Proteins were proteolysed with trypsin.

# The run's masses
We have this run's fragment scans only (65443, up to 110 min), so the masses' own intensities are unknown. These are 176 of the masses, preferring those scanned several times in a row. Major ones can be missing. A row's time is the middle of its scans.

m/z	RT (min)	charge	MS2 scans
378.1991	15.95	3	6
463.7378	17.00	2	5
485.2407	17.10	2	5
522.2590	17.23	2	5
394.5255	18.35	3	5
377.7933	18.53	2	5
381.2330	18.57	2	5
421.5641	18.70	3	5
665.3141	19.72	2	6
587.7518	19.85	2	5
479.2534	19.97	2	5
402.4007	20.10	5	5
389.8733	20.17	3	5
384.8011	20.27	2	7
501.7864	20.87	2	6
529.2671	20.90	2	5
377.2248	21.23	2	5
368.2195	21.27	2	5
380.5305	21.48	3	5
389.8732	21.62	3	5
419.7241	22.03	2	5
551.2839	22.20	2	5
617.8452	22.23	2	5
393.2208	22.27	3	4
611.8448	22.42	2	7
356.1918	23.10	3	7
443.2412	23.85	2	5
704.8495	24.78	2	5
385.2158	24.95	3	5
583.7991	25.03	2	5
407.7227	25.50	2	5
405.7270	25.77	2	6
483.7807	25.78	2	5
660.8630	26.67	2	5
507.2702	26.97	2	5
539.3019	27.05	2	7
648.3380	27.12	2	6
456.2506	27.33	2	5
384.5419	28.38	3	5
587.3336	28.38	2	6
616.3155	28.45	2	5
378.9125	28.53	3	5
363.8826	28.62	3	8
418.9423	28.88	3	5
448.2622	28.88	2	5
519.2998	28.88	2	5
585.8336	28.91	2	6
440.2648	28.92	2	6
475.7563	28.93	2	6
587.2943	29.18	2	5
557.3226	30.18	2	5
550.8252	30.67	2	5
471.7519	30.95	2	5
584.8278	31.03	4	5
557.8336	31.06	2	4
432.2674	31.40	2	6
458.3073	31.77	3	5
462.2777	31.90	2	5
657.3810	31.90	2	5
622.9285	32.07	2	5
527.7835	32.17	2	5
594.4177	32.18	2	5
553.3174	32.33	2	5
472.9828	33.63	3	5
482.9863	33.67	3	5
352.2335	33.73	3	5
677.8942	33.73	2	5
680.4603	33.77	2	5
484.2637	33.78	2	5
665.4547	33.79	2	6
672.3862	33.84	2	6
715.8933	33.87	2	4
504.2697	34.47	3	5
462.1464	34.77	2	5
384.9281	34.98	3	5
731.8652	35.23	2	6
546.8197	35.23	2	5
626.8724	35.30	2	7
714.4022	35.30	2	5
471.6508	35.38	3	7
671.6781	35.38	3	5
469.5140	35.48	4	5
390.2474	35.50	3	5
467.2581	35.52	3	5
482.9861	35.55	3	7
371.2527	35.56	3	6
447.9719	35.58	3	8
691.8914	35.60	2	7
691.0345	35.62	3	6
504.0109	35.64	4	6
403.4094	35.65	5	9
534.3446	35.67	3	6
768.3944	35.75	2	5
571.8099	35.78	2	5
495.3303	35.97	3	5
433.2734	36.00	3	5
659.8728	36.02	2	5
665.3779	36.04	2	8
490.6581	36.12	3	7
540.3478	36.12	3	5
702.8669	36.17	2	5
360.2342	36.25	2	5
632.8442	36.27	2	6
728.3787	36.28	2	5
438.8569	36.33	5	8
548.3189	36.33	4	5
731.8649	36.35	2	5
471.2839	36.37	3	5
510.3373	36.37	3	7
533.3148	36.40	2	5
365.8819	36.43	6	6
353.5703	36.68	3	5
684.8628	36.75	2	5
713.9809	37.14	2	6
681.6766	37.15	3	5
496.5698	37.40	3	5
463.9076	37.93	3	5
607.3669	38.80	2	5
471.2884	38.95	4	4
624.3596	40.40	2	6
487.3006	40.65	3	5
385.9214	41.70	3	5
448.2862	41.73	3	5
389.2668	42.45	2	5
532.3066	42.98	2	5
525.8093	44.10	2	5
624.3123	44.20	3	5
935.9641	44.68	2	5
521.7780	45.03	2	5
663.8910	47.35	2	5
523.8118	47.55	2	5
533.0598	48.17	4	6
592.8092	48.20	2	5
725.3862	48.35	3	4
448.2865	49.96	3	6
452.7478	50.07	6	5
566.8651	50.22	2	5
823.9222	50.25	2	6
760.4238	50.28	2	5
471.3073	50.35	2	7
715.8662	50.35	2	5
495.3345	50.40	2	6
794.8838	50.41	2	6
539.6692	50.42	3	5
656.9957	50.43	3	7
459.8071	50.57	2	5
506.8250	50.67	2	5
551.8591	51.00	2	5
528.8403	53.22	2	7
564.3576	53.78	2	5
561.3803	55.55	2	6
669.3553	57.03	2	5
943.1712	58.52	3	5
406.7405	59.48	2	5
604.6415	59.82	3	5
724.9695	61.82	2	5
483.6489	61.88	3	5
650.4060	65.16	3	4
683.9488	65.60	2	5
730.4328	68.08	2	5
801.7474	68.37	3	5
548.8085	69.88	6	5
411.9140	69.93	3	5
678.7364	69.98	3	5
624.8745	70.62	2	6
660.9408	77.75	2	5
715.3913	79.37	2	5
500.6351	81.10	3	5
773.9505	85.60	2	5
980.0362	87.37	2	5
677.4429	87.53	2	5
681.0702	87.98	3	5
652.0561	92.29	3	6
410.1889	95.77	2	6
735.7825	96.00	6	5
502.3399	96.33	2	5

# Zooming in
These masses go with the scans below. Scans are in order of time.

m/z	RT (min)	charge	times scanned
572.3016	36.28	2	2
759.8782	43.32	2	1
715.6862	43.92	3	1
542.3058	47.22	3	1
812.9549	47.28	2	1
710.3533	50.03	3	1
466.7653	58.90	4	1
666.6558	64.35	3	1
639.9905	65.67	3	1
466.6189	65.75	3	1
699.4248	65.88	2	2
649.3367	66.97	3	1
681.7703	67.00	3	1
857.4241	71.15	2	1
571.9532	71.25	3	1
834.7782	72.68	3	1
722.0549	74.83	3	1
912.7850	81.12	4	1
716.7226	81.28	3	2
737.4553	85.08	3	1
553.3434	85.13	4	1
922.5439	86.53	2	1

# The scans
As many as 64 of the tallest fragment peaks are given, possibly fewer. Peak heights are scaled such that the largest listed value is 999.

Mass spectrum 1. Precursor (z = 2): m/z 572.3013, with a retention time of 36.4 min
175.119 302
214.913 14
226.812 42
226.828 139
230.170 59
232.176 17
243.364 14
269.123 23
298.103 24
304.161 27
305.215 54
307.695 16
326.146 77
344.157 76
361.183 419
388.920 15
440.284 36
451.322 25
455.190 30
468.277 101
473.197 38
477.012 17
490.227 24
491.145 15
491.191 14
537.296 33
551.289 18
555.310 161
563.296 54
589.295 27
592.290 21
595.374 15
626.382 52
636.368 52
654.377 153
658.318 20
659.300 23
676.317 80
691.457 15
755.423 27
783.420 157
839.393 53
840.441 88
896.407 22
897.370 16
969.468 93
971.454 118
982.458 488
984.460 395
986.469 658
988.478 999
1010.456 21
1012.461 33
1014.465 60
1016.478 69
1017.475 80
Annotated peaks: 175.119 [y1], 304.161 [y2], 305.215 [intact tag], 344.157 [y3-NH3], 361.183 [y3], 440.284 [a1], 468.277 [b1], 473.197 [y4-NH3], 490.227 [y4], 537.296 [b2-H2O], 555.310 [b2], 563.296 [precursor-H2O²⁺], 589.295 [y5], 626.382 [a3], 636.368 [b3-H2O], 654.377 [b3], 658.318 [y6-H2O], 659.300 [y6-NH3], 755.423 [a4], 783.420 [b4], 840.441 [b5]
Rank 1: [+304.2071]-YSVEGER, 99%

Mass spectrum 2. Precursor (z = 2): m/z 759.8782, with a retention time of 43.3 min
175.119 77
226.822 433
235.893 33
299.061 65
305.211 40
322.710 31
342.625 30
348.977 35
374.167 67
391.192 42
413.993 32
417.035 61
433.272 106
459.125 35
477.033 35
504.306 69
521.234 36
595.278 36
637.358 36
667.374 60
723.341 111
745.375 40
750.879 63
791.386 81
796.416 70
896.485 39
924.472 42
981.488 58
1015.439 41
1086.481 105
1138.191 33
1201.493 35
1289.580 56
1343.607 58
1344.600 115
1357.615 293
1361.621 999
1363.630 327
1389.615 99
Annotated peaks: 175.119 [y1], 305.211 [intact tag], 374.167 [y3-NH3], 391.192 [y3], 433.272 [b1], 504.306 [b2], 521.234 [y4-NH3], 595.278 [y5], 667.374 [b3], 723.341 [y6], 750.879 [precursor-H2O²⁺], 796.416 [b4], 924.472 [b5], 981.488 [b6], 1015.439 [y8], 1086.481 [y9]
Rank 1: [+304.2071]-QAYEQGFSQ[+0.9840]R, 95%

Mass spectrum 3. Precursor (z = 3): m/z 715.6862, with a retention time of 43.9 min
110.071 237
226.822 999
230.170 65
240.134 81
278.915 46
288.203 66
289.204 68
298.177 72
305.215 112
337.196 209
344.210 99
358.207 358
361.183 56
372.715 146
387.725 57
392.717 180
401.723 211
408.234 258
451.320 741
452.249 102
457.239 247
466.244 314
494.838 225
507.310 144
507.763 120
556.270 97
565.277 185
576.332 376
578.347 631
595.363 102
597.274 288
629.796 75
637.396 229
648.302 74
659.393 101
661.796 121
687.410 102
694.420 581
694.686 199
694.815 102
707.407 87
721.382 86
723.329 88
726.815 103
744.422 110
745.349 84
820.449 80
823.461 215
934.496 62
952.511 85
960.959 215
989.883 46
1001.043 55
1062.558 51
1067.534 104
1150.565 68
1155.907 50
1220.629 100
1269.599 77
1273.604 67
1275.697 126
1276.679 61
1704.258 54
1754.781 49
Annotated peaks: 110.071 [imm. H], 305.215 [intact tag], 358.207 [b4²⁺], 392.717 [b5-H2O²⁺], 401.723 [b5²⁺], 451.320 [y1], 457.239 [b6-H2O²⁺], 466.244 [b6²⁺], 507.310 [b2], 578.347 [b3], 597.274 [b8²⁺], 637.396 [y2], 661.796 [b9²⁺], 694.420 [y3], 823.461 [y4], 934.496 [y5-H2O], 952.511 [y5], 1067.534 [y6], 1150.565 [y7-CH4SO]
Rank 1: [+304.2071]-TTAHSEM[+15.9949]DEEGWK[+304.2071], 99%

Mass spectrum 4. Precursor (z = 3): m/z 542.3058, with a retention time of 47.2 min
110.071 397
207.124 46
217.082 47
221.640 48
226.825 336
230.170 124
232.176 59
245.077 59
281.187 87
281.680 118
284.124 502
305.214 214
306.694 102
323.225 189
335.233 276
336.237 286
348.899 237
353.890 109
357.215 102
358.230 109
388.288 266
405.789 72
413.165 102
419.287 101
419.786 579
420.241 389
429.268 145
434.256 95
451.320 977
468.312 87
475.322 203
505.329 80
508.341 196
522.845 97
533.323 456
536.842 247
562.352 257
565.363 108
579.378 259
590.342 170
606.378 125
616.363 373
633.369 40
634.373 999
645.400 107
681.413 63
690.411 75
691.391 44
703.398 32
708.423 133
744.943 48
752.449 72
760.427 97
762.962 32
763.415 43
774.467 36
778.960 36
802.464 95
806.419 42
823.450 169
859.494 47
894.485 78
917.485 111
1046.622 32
Annotated peaks: 217.082 [internal DE-CO], 245.077 [internal DE], 281.680 [y2-NH3²⁺], 284.124 [internal PAD], 305.214 [intact tag], 413.165 [internal PADE], 420.241 [b1], 451.320 [y1], 505.329 [a2], 533.323 [b2], 562.352 [y2-NH3], 579.378 [y2], 606.378 [a3], 616.363 [b3-H2O], 634.373 [b3], 690.411 [y3-H2O], 691.391 [y3-NH3], 708.423 [y3], 774.467 [a5], 802.464 [b5], 806.419 [y4-NH3], 823.450 [y4], 894.485 [y5], 917.485 [b6]
Rank 1: [+304.2071]-DLTPADEQK[+304.2071], 99%

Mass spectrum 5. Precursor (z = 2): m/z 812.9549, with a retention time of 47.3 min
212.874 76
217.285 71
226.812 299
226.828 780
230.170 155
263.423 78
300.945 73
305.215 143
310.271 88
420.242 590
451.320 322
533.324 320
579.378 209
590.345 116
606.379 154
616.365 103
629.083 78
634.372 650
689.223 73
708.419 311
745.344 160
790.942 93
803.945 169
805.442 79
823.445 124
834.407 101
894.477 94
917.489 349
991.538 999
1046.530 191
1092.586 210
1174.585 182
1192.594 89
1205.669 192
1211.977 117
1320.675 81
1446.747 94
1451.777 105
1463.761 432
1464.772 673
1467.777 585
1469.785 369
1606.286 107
Same neutral mass as scan 4, at another charge and at about the same time. The peaks in common include scan 4's b2, b3, b6, y1, y2, y3, y4 and y5.
Annotated peaks: 305.215 [intact tag], 420.242 [b1], 451.320 [y1], 533.324 [b2], 579.378 [y2], 606.379 [a3], 616.365 [b3-H2O], 634.372 [b3], 708.419 [y3], 803.945 [precursor-H2O²⁺], 805.442 [y4-H2O], 823.445 [y4], 894.477 [y5], 917.489 [b6], 991.538 [y6], 1046.530 [b7], 1092.586 [y7], 1174.585 [b8], 1205.669 [y8]
Rank 1: [+304.2071]-DLTPADEQK[+304.2071], 99%

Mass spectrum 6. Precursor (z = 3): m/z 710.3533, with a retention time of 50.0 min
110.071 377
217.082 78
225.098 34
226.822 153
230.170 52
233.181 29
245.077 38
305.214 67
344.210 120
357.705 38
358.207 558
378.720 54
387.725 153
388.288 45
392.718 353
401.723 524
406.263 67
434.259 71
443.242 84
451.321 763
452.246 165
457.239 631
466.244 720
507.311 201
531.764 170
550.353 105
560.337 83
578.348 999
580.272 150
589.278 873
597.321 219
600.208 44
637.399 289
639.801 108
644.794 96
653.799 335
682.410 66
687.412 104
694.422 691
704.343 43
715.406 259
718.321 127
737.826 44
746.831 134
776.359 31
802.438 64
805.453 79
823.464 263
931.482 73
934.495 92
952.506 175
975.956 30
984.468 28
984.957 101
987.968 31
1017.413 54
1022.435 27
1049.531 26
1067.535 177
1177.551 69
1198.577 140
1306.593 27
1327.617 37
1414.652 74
Against scan 3, this peptide measures about 16.00 Da lighter. The peaks in common include scan 3's b5²⁺, b6²⁺, y1, y2, y3, y4, y5 and y6. Moved by the same mass, divided by the ion's charge: scan 3's b8²⁺ to 589.278, b9²⁺ to 653.799.
Annotated peaks: 110.071 [imm. H], 217.082 [internal SE], 225.098 [internal HS], 245.077 [internal DE], 305.214 [intact tag], 358.207 [b4²⁺], 392.718 [b5-H2O²⁺], 401.723 [b5²⁺], 406.263 [b1], 451.321 [y1], 457.239 [b6-H2O²⁺], 466.244 [b6²⁺], 507.311 [b2], 531.764 [b7²⁺], 550.353 [a3], 560.337 [b3-H2O], 578.348 [b3], 580.272 [b8-H2O²⁺], 589.278 [b8²⁺], 637.399 [y2], 644.794 [b9-H2O²⁺], 653.799 [b9²⁺], 687.412 [a4], 694.422 [y3], 715.406 [b4], 718.321 [b10²⁺], 737.826 [b11-H2O²⁺], 746.831 [b11²⁺], 776.359 [y10²⁺], 802.438 [b5], 805.453 [y4-H2O], 823.464 [y4], 931.482 [b6], 934.495 [y5-H2O], 952.506 [y5], 1049.531 [y6-H2O], 1067.535 [y6], 1177.551 [b8], 1198.577 [y7], 1306.593 [b9], 1327.617 [y8], 1414.652 [y9]
Rank 1: [+304.2071]-TTAHSEMDEEGWK[+304.2071], 99%

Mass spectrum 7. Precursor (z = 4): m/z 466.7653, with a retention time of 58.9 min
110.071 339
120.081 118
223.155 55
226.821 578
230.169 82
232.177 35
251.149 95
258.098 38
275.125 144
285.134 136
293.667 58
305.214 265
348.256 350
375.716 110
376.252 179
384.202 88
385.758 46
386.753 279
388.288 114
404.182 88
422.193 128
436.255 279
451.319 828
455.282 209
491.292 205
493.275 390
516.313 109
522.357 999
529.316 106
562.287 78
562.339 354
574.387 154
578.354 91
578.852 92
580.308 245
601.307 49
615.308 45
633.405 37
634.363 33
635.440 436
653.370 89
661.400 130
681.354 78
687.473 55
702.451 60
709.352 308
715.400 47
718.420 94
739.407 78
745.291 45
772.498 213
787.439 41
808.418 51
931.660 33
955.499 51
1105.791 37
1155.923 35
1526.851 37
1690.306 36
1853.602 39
Annotated peaks: 110.071 [imm. H], 120.081 [imm. F], 223.155 [internal HL-CO], 251.149 [internal HL], 275.125 [internal HH], 285.134 [internal FH], 305.214 [intact tag], 384.202 [internal VFH], 386.753 [y4²⁺], 422.193 [internal FHH], 436.255 [b1], 451.319 [y1], 455.282 [y5²⁺], 493.275 [b2], 522.357 [y2], 578.354 [y7²⁺], 578.852 [y7²⁺ isotope], 580.308 [b3], 615.308 [b8²⁺], 634.363 [y8-NH3²⁺], 635.440 [y3], 681.354 [a4], 709.352 [b4], 772.498 [y4], 808.418 [b5]
Rank 1: [+304.2071]-MGSEVFHHLAK[+304.2071], 99%

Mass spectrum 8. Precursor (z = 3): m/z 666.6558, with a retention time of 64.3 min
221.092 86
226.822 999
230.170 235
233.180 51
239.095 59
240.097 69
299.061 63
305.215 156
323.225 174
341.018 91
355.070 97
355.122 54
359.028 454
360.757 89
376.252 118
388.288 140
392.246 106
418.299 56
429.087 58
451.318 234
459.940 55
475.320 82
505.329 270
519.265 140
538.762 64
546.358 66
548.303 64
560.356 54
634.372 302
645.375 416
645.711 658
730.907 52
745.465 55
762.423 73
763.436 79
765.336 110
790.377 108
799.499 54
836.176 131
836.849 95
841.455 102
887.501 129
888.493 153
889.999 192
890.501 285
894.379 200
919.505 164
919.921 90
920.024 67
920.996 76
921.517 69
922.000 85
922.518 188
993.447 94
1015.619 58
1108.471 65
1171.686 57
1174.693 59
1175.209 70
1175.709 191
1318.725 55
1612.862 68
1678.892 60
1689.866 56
Annotated peaks: 305.215 [intact tag], 392.246 [b1], 505.329 [b2], 519.265 [y4], 634.372 [b3], 762.423 [b4], 765.336 [y6], 890.501 [b5], 894.379 [y7], 993.447 [y8], 1108.471 [y9]
Rank 1: [+304.2071]-SLEQQDVEMDAWSR, 99%

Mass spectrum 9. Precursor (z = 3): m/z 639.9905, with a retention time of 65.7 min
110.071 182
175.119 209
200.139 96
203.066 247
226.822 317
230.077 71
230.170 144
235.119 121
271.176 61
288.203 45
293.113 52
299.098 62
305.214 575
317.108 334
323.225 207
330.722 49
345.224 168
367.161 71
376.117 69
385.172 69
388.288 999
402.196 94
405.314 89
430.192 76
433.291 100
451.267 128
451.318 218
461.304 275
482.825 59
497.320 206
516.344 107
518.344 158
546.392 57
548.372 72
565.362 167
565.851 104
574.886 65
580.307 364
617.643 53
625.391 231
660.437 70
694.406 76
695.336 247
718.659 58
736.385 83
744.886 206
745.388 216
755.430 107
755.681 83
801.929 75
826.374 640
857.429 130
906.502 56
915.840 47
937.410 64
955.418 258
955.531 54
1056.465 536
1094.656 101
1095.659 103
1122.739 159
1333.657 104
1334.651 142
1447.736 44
Annotated peaks: 175.119 [y1], 203.066 [b2], 271.176 [y2-NH3], 288.203 [y2], 299.098 [b3-H2O], 305.214 [intact tag], 317.108 [b3], 376.117 [internal EMD], 402.196 [a4], 430.192 [b4], 451.267 [y3], 580.307 [y4], 660.437 [internal NLK[+304.2071]], 695.336 [y5], 744.886 [y9²⁺], 745.388 [y9²⁺ isotope], 826.374 [y6], 937.410 [y7-H2O], 955.418 [y7], 1056.465 [y8]
Rank 1: SDNLK[+304.2071]TEMDEYIR, 99%

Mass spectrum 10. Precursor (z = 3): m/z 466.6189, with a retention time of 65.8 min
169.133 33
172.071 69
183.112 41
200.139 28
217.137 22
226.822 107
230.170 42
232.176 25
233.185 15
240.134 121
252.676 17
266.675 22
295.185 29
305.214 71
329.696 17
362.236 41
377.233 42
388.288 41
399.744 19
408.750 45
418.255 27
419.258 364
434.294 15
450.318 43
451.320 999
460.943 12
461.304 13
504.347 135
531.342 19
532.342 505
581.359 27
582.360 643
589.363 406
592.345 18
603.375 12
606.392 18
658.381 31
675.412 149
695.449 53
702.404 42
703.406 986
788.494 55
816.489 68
Annotated peaks: 172.071 [internal GN], 305.214 [intact tag], 362.236 [b1], 419.258 [b2], 434.294 [y1-NH3], 451.320 [y1], 460.943 [precursor-NH3³⁺], 504.347 [a3], 532.342 [b3], 582.360 [y2], 589.363 [b4], 675.412 [a5], 695.449 [y3], 703.406 [b5], 788.494 [a6], 816.489 [b6]
Rank 1: [+304.2071]-GGLGNLMK[+304.2071], 99%

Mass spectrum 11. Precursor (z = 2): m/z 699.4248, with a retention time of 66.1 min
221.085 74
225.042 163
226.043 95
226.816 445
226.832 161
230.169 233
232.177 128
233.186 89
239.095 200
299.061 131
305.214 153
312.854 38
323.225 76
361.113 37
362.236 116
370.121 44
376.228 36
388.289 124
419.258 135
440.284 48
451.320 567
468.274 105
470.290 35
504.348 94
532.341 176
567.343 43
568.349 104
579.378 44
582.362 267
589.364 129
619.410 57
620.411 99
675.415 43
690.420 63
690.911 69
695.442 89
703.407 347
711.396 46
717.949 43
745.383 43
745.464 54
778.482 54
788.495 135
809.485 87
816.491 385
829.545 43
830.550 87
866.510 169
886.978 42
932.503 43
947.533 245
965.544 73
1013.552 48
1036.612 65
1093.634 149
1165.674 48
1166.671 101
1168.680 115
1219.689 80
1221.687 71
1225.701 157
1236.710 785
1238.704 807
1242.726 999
Same neutral mass as scan 10, in a different charge state and at about the same time. The peaks in common include that scan's b2, b3, b4, b5, b6, y1, y2 and y3.
Annotated peaks: 305.214 [intact tag], 362.236 [b1], 419.258 [b2], 451.320 [y1], 504.348 [a3], 532.341 [b3], 582.362 [y2], 589.364 [b4], 675.415 [a5], 690.420 [precursor-H2O²⁺], 690.911 [precursor-NH3²⁺], 695.442 [y3], 703.407 [b5], 788.495 [a6], 809.485 [y4], 816.491 [b6], 866.510 [y5], 947.533 [b7], 1036.612 [y7]
Rank 1: [+304.2071]-GGLGNLMK[+304.2071], 99%

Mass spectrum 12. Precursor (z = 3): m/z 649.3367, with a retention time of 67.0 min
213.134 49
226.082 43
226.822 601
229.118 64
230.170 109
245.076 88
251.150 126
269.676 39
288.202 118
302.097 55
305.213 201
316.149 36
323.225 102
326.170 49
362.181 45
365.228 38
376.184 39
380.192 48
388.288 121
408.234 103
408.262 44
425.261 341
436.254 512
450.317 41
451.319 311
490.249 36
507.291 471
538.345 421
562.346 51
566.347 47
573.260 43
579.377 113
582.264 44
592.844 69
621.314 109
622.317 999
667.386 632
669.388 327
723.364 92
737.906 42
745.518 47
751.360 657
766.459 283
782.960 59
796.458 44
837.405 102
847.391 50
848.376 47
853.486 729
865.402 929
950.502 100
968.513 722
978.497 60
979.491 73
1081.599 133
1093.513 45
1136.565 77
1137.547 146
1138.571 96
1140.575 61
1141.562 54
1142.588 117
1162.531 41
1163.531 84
Annotated peaks: 213.134 [y3²⁺], 229.118 [internal LD], 245.076 [internal DE], 251.150 [internal IH], 269.676 [y4²⁺], 288.202 [y2], 305.213 [intact tag], 316.149 [internal LDS], 362.181 [internal EIH-H2O], 380.192 [internal EIH], 408.234 [y3-NH3], 408.262 [a1], 425.261 [y3], 436.254 [b1], 507.291 [b2], 538.345 [y4], 622.317 [b3], 667.386 [y5], 723.364 [a4], 751.360 [b4], 766.459 [y6], 837.405 [a5], 847.391 [b5-H2O], 848.376 [b5-NH3], 853.486 [y7], 865.402 [b5], 950.502 [y8-H2O], 968.513 [y8], 1081.599 [y9], 1093.513 [b7], 1162.531 [b8-H2O]
Rank 1: [+304.2071]-MADENLDSVEIHLR, 99%

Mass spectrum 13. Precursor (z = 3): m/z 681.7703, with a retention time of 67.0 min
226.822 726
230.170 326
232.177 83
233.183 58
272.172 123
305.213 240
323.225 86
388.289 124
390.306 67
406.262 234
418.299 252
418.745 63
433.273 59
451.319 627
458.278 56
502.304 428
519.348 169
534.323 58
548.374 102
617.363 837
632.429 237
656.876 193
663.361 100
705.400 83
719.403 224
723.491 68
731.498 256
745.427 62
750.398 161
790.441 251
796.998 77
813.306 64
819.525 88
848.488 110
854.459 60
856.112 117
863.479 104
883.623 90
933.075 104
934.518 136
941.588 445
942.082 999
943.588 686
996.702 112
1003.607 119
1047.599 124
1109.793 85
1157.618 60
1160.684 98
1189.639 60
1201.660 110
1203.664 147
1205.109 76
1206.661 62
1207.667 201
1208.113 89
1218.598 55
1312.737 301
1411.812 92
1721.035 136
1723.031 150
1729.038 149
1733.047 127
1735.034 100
Annotated peaks: 305.213 [intact tag], 406.262 [b1], 451.319 [y1], 534.323 [b2], 663.361 [b3], 750.398 [b4], 796.998 [b9²⁺], 819.525 [y9²⁺], 863.479 [b5], 883.623 [y2], 934.518 [b6], 996.702 [y3], 1047.599 [b7], 1109.793 [y4], 1160.684 [b8]
Rank 1: [+304.2071]-TQESLALLK[+304.2071]K[+304.2071], 99%
Probable second peptide in the scan: [+304.2071]-TLIVPPDAPMRPK[+304.2071] (3+, m/z 681.75): 519.348 [b2], 548.374 [y2], 632.429 [b3], 731.498 [b4], 1003.607 [y6], 1312.737 [y9], 1411.812 [y10]

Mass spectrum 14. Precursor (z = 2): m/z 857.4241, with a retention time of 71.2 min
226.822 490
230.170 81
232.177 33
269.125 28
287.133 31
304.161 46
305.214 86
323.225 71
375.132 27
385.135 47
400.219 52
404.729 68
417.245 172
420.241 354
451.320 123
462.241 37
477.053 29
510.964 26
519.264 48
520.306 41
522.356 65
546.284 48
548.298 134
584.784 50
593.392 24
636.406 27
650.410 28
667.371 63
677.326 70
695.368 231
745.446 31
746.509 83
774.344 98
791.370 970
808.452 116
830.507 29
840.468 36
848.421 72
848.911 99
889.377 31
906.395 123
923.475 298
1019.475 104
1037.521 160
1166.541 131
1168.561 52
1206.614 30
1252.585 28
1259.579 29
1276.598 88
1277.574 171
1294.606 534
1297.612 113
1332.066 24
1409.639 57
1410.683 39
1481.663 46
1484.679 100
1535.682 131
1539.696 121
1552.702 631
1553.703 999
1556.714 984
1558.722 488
Annotated peaks: 287.133 [y2-NH3], 304.161 [y2], 305.214 [intact tag], 375.132 [internal NME], 400.219 [y3-NH3], 417.245 [y3], 420.241 [b1], 520.306 [a2], 546.284 [y4], 548.298 [b2], 667.371 [a3], 677.326 [y5], 695.368 [b3], 774.344 [y6-NH3], 791.370 [y6], 808.452 [b4], 848.421 [precursor-H2O²⁺], 848.911 [precursor-NH3²⁺], 889.377 [y7-NH3], 906.395 [y7], 923.475 [b5], 1019.475 [y8], 1037.521 [b6], 1166.541 [y9], 1168.561 [b7], 1276.598 [y10-H2O], 1277.574 [y10-NH3], 1294.606 [y10], 1297.612 [b8], 1410.683 [b9]
Rank 1: [+304.2071]-DQFLDNMELER, 99%

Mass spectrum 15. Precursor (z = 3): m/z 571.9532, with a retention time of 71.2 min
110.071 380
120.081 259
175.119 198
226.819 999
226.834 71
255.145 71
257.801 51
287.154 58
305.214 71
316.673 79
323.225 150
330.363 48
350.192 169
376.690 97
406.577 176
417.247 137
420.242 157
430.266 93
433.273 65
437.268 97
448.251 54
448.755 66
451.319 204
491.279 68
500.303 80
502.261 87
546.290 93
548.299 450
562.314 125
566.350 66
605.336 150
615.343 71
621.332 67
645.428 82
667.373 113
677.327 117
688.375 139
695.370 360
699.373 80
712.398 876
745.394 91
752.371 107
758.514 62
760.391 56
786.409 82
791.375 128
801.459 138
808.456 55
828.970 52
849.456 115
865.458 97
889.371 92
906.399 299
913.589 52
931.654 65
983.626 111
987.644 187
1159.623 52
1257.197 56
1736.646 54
The same neutral mass as scan 14, at another charge and at about the same time. Recurring here: that scan's b2, b3, b4, y3, y4, y5, y6 and y7.
Annotated peaks: 120.081 [imm. F], 175.119 [y1], 305.214 [intact tag], 417.247 [y3], 420.242 [b1], 546.290 [y4], 548.299 [b2], 667.373 [a3], 677.327 [y5], 695.370 [b3], 791.375 [y6], 808.456 [b4], 889.371 [y7-NH3], 906.399 [y7]
Rank 1: [+304.2071]-DQFLDNMELER, 99%
Probable second peptide in the scan: [+304.2071]-WNM[+15.9949]LHPLETPR (3+, m/z 571.97): 502.261 [y4], 605.336 [b2], 615.343 [y5], 712.398 [y6], 752.371 [b3], 849.456 [y7], 865.458 [b4]

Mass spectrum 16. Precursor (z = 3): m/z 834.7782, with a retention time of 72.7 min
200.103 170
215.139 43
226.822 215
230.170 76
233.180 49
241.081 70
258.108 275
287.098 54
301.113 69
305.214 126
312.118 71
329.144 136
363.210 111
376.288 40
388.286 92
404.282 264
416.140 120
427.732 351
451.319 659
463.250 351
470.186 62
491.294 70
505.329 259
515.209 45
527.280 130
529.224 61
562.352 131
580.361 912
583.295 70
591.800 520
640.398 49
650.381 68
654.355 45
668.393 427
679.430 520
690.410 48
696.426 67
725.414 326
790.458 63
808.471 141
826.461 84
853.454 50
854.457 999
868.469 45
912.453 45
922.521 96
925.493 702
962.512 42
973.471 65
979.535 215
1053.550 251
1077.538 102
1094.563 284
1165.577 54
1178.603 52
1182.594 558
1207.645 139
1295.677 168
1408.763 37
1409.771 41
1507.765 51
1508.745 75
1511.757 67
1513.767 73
Annotated peaks: 200.103 [internal AQ], 258.108 [internal QE], 287.098 [internal DGN], 301.113 [internal GNE], 305.214 [intact tag], 329.144 [internal EAQ], 376.288 [a1], 404.282 [b1], 416.140 [internal DGNE], 451.319 [y1], 505.329 [b2], 562.352 [y2-H2O], 580.361 [y2], 640.398 [a3], 650.381 [b3-H2O], 668.393 [b3], 679.430 [y3], 725.414 [b4], 790.458 [y4-H2O], 808.471 [y4], 826.461 [a5], 854.457 [b5], 922.521 [y5], 925.493 [b6], 962.512 [y6-NH3], 979.535 [y6], 1053.550 [b7], 1077.538 [y7-NH3], 1094.563 [y7], 1165.577 [b8-NH3], 1182.594 [b8], 1207.645 [y8], 1295.677 [b9], 1408.763 [b10], 1409.771 [b10 isotope]
Rank 1: [+304.2071]-VTYGEAQEIIDGNEVEK[+304.2071], 99%

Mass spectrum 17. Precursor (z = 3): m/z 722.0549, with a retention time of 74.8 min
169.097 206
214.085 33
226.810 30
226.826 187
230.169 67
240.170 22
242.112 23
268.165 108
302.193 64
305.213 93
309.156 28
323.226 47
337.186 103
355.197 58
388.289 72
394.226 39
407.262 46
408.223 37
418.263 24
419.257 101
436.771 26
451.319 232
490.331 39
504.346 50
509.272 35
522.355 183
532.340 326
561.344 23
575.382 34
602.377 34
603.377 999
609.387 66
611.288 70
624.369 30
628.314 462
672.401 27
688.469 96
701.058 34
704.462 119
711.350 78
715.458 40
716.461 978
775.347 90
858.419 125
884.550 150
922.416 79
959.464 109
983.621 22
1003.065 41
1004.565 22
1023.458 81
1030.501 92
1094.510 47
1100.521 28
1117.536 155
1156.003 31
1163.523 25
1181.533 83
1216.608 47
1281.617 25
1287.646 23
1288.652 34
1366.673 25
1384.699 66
Annotated peaks: 169.097 [internal PA], 268.165 [internal PAV], 305.213 [intact tag], 355.197 [internal PAVS], 419.257 [b1], 504.346 [a2], 532.340 [b2], 575.382 [a3], 603.377 [b3], 611.288 [y5-NH3], 628.314 [y5], 688.469 [a4], 711.350 [y6-CH4SO], 716.461 [b4], 775.347 [y6], 858.419 [y7-CH4SO], 884.550 [b6], 922.416 [y7], 959.464 [y8-CH4SO], 983.621 [b7], 1023.458 [y8], 1030.501 [y9-CH4SO], 1094.510 [y9], 1117.536 [y10-CH4SO], 1163.523 [y10-H2O], 1181.533 [y10], 1216.608 [y11-CH4SO], 1287.646 [y12-CH4SO], 1288.652 [y12-CH4SO isotope], 1384.699 [y13-CH4SO]
Rank 1: [+304.2071]-NLAIPAVSATFM[+15.9949]PNNQR, 99%

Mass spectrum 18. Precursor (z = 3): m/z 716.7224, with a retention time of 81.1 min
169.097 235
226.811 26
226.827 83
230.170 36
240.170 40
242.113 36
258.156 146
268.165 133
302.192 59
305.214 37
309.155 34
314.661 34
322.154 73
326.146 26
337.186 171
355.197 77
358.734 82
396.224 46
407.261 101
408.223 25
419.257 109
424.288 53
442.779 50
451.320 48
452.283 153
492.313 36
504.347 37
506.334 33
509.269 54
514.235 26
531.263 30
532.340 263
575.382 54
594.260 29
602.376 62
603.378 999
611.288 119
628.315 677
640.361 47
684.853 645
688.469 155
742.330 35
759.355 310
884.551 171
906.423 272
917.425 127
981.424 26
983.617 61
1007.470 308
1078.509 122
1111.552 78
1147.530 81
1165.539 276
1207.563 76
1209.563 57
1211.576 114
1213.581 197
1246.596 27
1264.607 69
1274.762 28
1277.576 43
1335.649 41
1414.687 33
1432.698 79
Relative to scan 17, this peptide measures about 16.00 Da lighter. Shared peaks include scan 17's b1, b2, b3, b6, b7 and y5. Shifted by that mass: scan 17's y6 to 759.355, y7 to 906.423, y8 to 1007.470, y9 to 1078.509, y10 to 1165.539.
Annotated peaks: 169.097 [internal PA], 268.165 [internal PAV], 305.214 [intact tag], 314.661 [y5²⁺], 326.146 [internal PNN], 355.197 [internal PAVS], 419.257 [b1], 504.347 [a2], 514.235 [y4-NH3], 531.263 [y4], 532.340 [b2], 575.382 [a3], 603.378 [b3], 611.288 [y5-NH3], 628.315 [y5], 742.330 [y6-NH3], 759.355 [y6], 884.551 [b6], 906.423 [y7], 983.617 [b7], 1007.470 [y8], 1078.509 [y9], 1147.530 [y10-H2O], 1165.539 [y10], 1246.596 [y11-H2O], 1264.607 [y11], 1335.649 [y12], 1414.687 [y13-H2O], 1432.698 [y13]
Rank 1: [+304.2071]-NLAIPAVSATFMPNNQR, 99%

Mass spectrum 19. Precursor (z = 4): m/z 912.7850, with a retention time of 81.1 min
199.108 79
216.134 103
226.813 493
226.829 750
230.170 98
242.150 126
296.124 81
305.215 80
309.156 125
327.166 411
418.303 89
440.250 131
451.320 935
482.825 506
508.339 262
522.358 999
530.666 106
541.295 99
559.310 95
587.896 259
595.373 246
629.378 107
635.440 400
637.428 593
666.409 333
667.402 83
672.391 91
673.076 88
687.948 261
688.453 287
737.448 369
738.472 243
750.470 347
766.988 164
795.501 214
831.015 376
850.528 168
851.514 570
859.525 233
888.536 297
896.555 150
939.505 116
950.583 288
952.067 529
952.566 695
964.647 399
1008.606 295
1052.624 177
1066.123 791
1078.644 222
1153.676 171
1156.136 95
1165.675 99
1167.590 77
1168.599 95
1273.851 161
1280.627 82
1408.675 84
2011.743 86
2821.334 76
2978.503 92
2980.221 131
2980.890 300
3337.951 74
Annotated peaks: 199.108 [internal PT], 242.150 [internal QI], 305.215 [intact tag], 309.156 [internal PTQ-H2O], 327.166 [internal PTQ], 440.250 [internal PTQI], 451.320 [y1], 482.825 [b3²⁺], 522.358 [y2], 587.896 [b5²⁺], 635.440 [y3], 637.428 [b6²⁺], 687.948 [b7²⁺], 688.453 [b7²⁺ isotope], 738.472 [b8²⁺], 750.470 [y4], 766.988 [b9²⁺], 795.501 [b10²⁺], 831.015 [b11²⁺], 850.528 [b12-H2O²⁺], 851.514 [y5], 859.525 [b12²⁺], 950.583 [y6], 952.067 [b14²⁺], 952.566 [b14²⁺ isotope], 964.647 [b3], 1008.606 [b15²⁺], 1066.123 [b16²⁺], 1078.644 [y7], 1273.851 [b6]
Rank 1: [+304.2071]-NK[+304.2071]IPLVTTGGAGGQIDPTQIQVTDLAK[+304.2071], 99%

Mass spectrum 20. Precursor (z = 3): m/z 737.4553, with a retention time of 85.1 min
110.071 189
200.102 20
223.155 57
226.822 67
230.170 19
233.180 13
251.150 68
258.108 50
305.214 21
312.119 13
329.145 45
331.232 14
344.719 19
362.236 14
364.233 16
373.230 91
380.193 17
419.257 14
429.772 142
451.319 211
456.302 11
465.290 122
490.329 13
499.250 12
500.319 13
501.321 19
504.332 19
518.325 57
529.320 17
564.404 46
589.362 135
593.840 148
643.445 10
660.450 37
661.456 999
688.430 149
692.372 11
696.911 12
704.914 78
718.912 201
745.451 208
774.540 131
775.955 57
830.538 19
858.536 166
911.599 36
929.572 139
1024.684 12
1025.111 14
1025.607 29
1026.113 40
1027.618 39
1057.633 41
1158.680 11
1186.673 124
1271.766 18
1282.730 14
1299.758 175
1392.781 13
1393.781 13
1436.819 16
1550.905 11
Annotated peaks: 110.071 [imm. H], 200.102 [internal AQ], 223.155 [internal LH-CO], 251.150 [internal LH], 258.108 [internal QE], 305.214 [intact tag], 329.145 [internal AQE], 331.232 [y3²⁺], 362.236 [b1], 364.233 [internal LHI], 380.193 [internal ELH], 419.257 [b2], 451.319 [y1], 456.302 [y5²⁺], 490.329 [a3], 500.319 [b3-H2O], 504.332 [y6-NH3²⁺], 518.325 [b3], 564.404 [y2], 589.362 [b4], 643.445 [y3-H2O], 661.456 [y3], 688.430 [b5], 718.912 [b12²⁺], 745.451 [b6], 774.540 [y4], 830.538 [a7], 858.536 [b7], 911.599 [y5], 929.572 [b8], 1024.684 [y6], 1057.633 [b9], 1158.680 [a10], 1186.673 [b10], 1271.766 [a11], 1282.730 [b11-NH3], 1299.758 [b11], 1436.819 [b12]
Rank 1: [+304.2071]-GGVAVGLAQELHIPIK[+304.2071], 99%

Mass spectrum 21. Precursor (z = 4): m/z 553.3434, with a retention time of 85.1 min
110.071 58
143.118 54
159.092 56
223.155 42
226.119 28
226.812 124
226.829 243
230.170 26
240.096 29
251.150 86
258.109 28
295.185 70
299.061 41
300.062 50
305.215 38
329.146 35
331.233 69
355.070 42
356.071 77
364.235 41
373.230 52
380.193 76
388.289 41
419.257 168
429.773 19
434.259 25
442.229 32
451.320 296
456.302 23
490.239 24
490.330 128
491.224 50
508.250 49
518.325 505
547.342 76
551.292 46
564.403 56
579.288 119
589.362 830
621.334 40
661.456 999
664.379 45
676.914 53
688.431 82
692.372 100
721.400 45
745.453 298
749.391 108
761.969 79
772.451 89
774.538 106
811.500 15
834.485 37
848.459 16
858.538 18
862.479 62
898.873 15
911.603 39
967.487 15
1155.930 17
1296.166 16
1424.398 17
Same neutral mass as scan 20, at another charge and at about the same time. The peaks in common include scan 20's b7, y1, y2, y3, y3²⁺, y4, y5 and y5²⁺.
Annotated peaks: 110.071 [imm. H], 223.155 [internal LH-CO], 240.096 [internal QE-H2O], 251.150 [internal LH], 258.109 [internal QE], 305.215 [intact tag], 329.146 [internal AQE], 331.233 [y3²⁺], 364.235 [internal LHI], 380.193 [internal ELH], 419.257 [b2], 442.229 [internal LAQE], 451.320 [y1], 456.302 [y5²⁺], 490.330 [a3], 508.250 [internal QELH], 518.325 [b3], 564.403 [y2], 589.362 [b4], 661.456 [y3], 676.914 [y9²⁺], 688.431 [b5], 745.453 [b6], 761.969 [y11²⁺], 774.538 [y4], 811.500 [y12²⁺], 858.538 [b7], 911.603 [y5]
Rank 1: [+304.2071]-GGVAVGLAQELHIPIK[+304.2071], 99%

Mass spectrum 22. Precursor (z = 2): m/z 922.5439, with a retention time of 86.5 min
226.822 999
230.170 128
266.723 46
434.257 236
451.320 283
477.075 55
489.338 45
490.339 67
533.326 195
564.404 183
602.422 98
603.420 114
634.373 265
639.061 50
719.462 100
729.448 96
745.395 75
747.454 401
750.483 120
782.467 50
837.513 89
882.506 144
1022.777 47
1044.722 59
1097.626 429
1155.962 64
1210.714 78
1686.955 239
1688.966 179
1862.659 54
Annotated peaks: 434.257 [b1], 451.320 [y1], 533.326 [b2], 564.404 [y2], 634.373 [b3], 719.462 [a4], 729.448 [b4-H2O], 747.454 [b4], 750.483 [y3], 837.513 [y4], 1097.626 [y6], 1210.714 [y7]
Rank 1: [+304.2071]-EVTLPYSWLK[+304.2071], 99%

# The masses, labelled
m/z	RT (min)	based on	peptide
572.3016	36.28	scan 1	[+304.2071]-YSVEGER
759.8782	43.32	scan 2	[+304.2071]-QAYEQGFSQ[+0.9840]R
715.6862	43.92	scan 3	[+304.2071]-TTAHSEM[+15.9949]DEEGWK[+304.2071]
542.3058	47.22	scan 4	[+304.2071]-DLTPADEQK[+304.2071]
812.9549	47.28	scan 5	[+304.2071]-DLTPADEQK[+304.2071]
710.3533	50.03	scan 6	[+304.2071]-TTAHSEMDEEGWK[+304.2071]
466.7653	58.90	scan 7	[+304.2071]-MGSEVFHHLAK[+304.2071]
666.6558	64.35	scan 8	[+304.2071]-SLEQQDVEMDAWSR
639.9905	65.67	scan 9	SDNLK[+304.2071]TEMDEYIR
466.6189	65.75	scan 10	[+304.2071]-GGLGNLMK[+304.2071]
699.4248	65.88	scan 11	[+304.2071]-GGLGNLMK[+304.2071]
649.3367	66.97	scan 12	[+304.2071]-MADENLDSVEIHLR
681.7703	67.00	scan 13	[+304.2071]-TQESLALLK[+304.2071]K[+304.2071]
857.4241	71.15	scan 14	[+304.2071]-DQFLDNMELER
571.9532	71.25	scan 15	[+304.2071]-DQFLDNMELER
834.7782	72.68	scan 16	[+304.2071]-VTYGEAQEIIDGNEVEK[+304.2071]
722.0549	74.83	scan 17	[+304.2071]-NLAIPAVSATFM[+15.9949]PNNQR
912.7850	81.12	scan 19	[+304.2071]-NK[+304.2071]IPLVTTGGAGGQIDPTQIQVTDLAK[+304.2071]
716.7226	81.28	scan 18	[+304.2071]-NLAIPAVSATFMPNNQR
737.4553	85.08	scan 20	[+304.2071]-GGVAVGLAQELHIPIK[+304.2071]
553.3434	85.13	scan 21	[+304.2071]-GGVAVGLAQELHIPIK[+304.2071]
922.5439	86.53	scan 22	[+304.2071]-EVTLPYSWLK[+304.2071]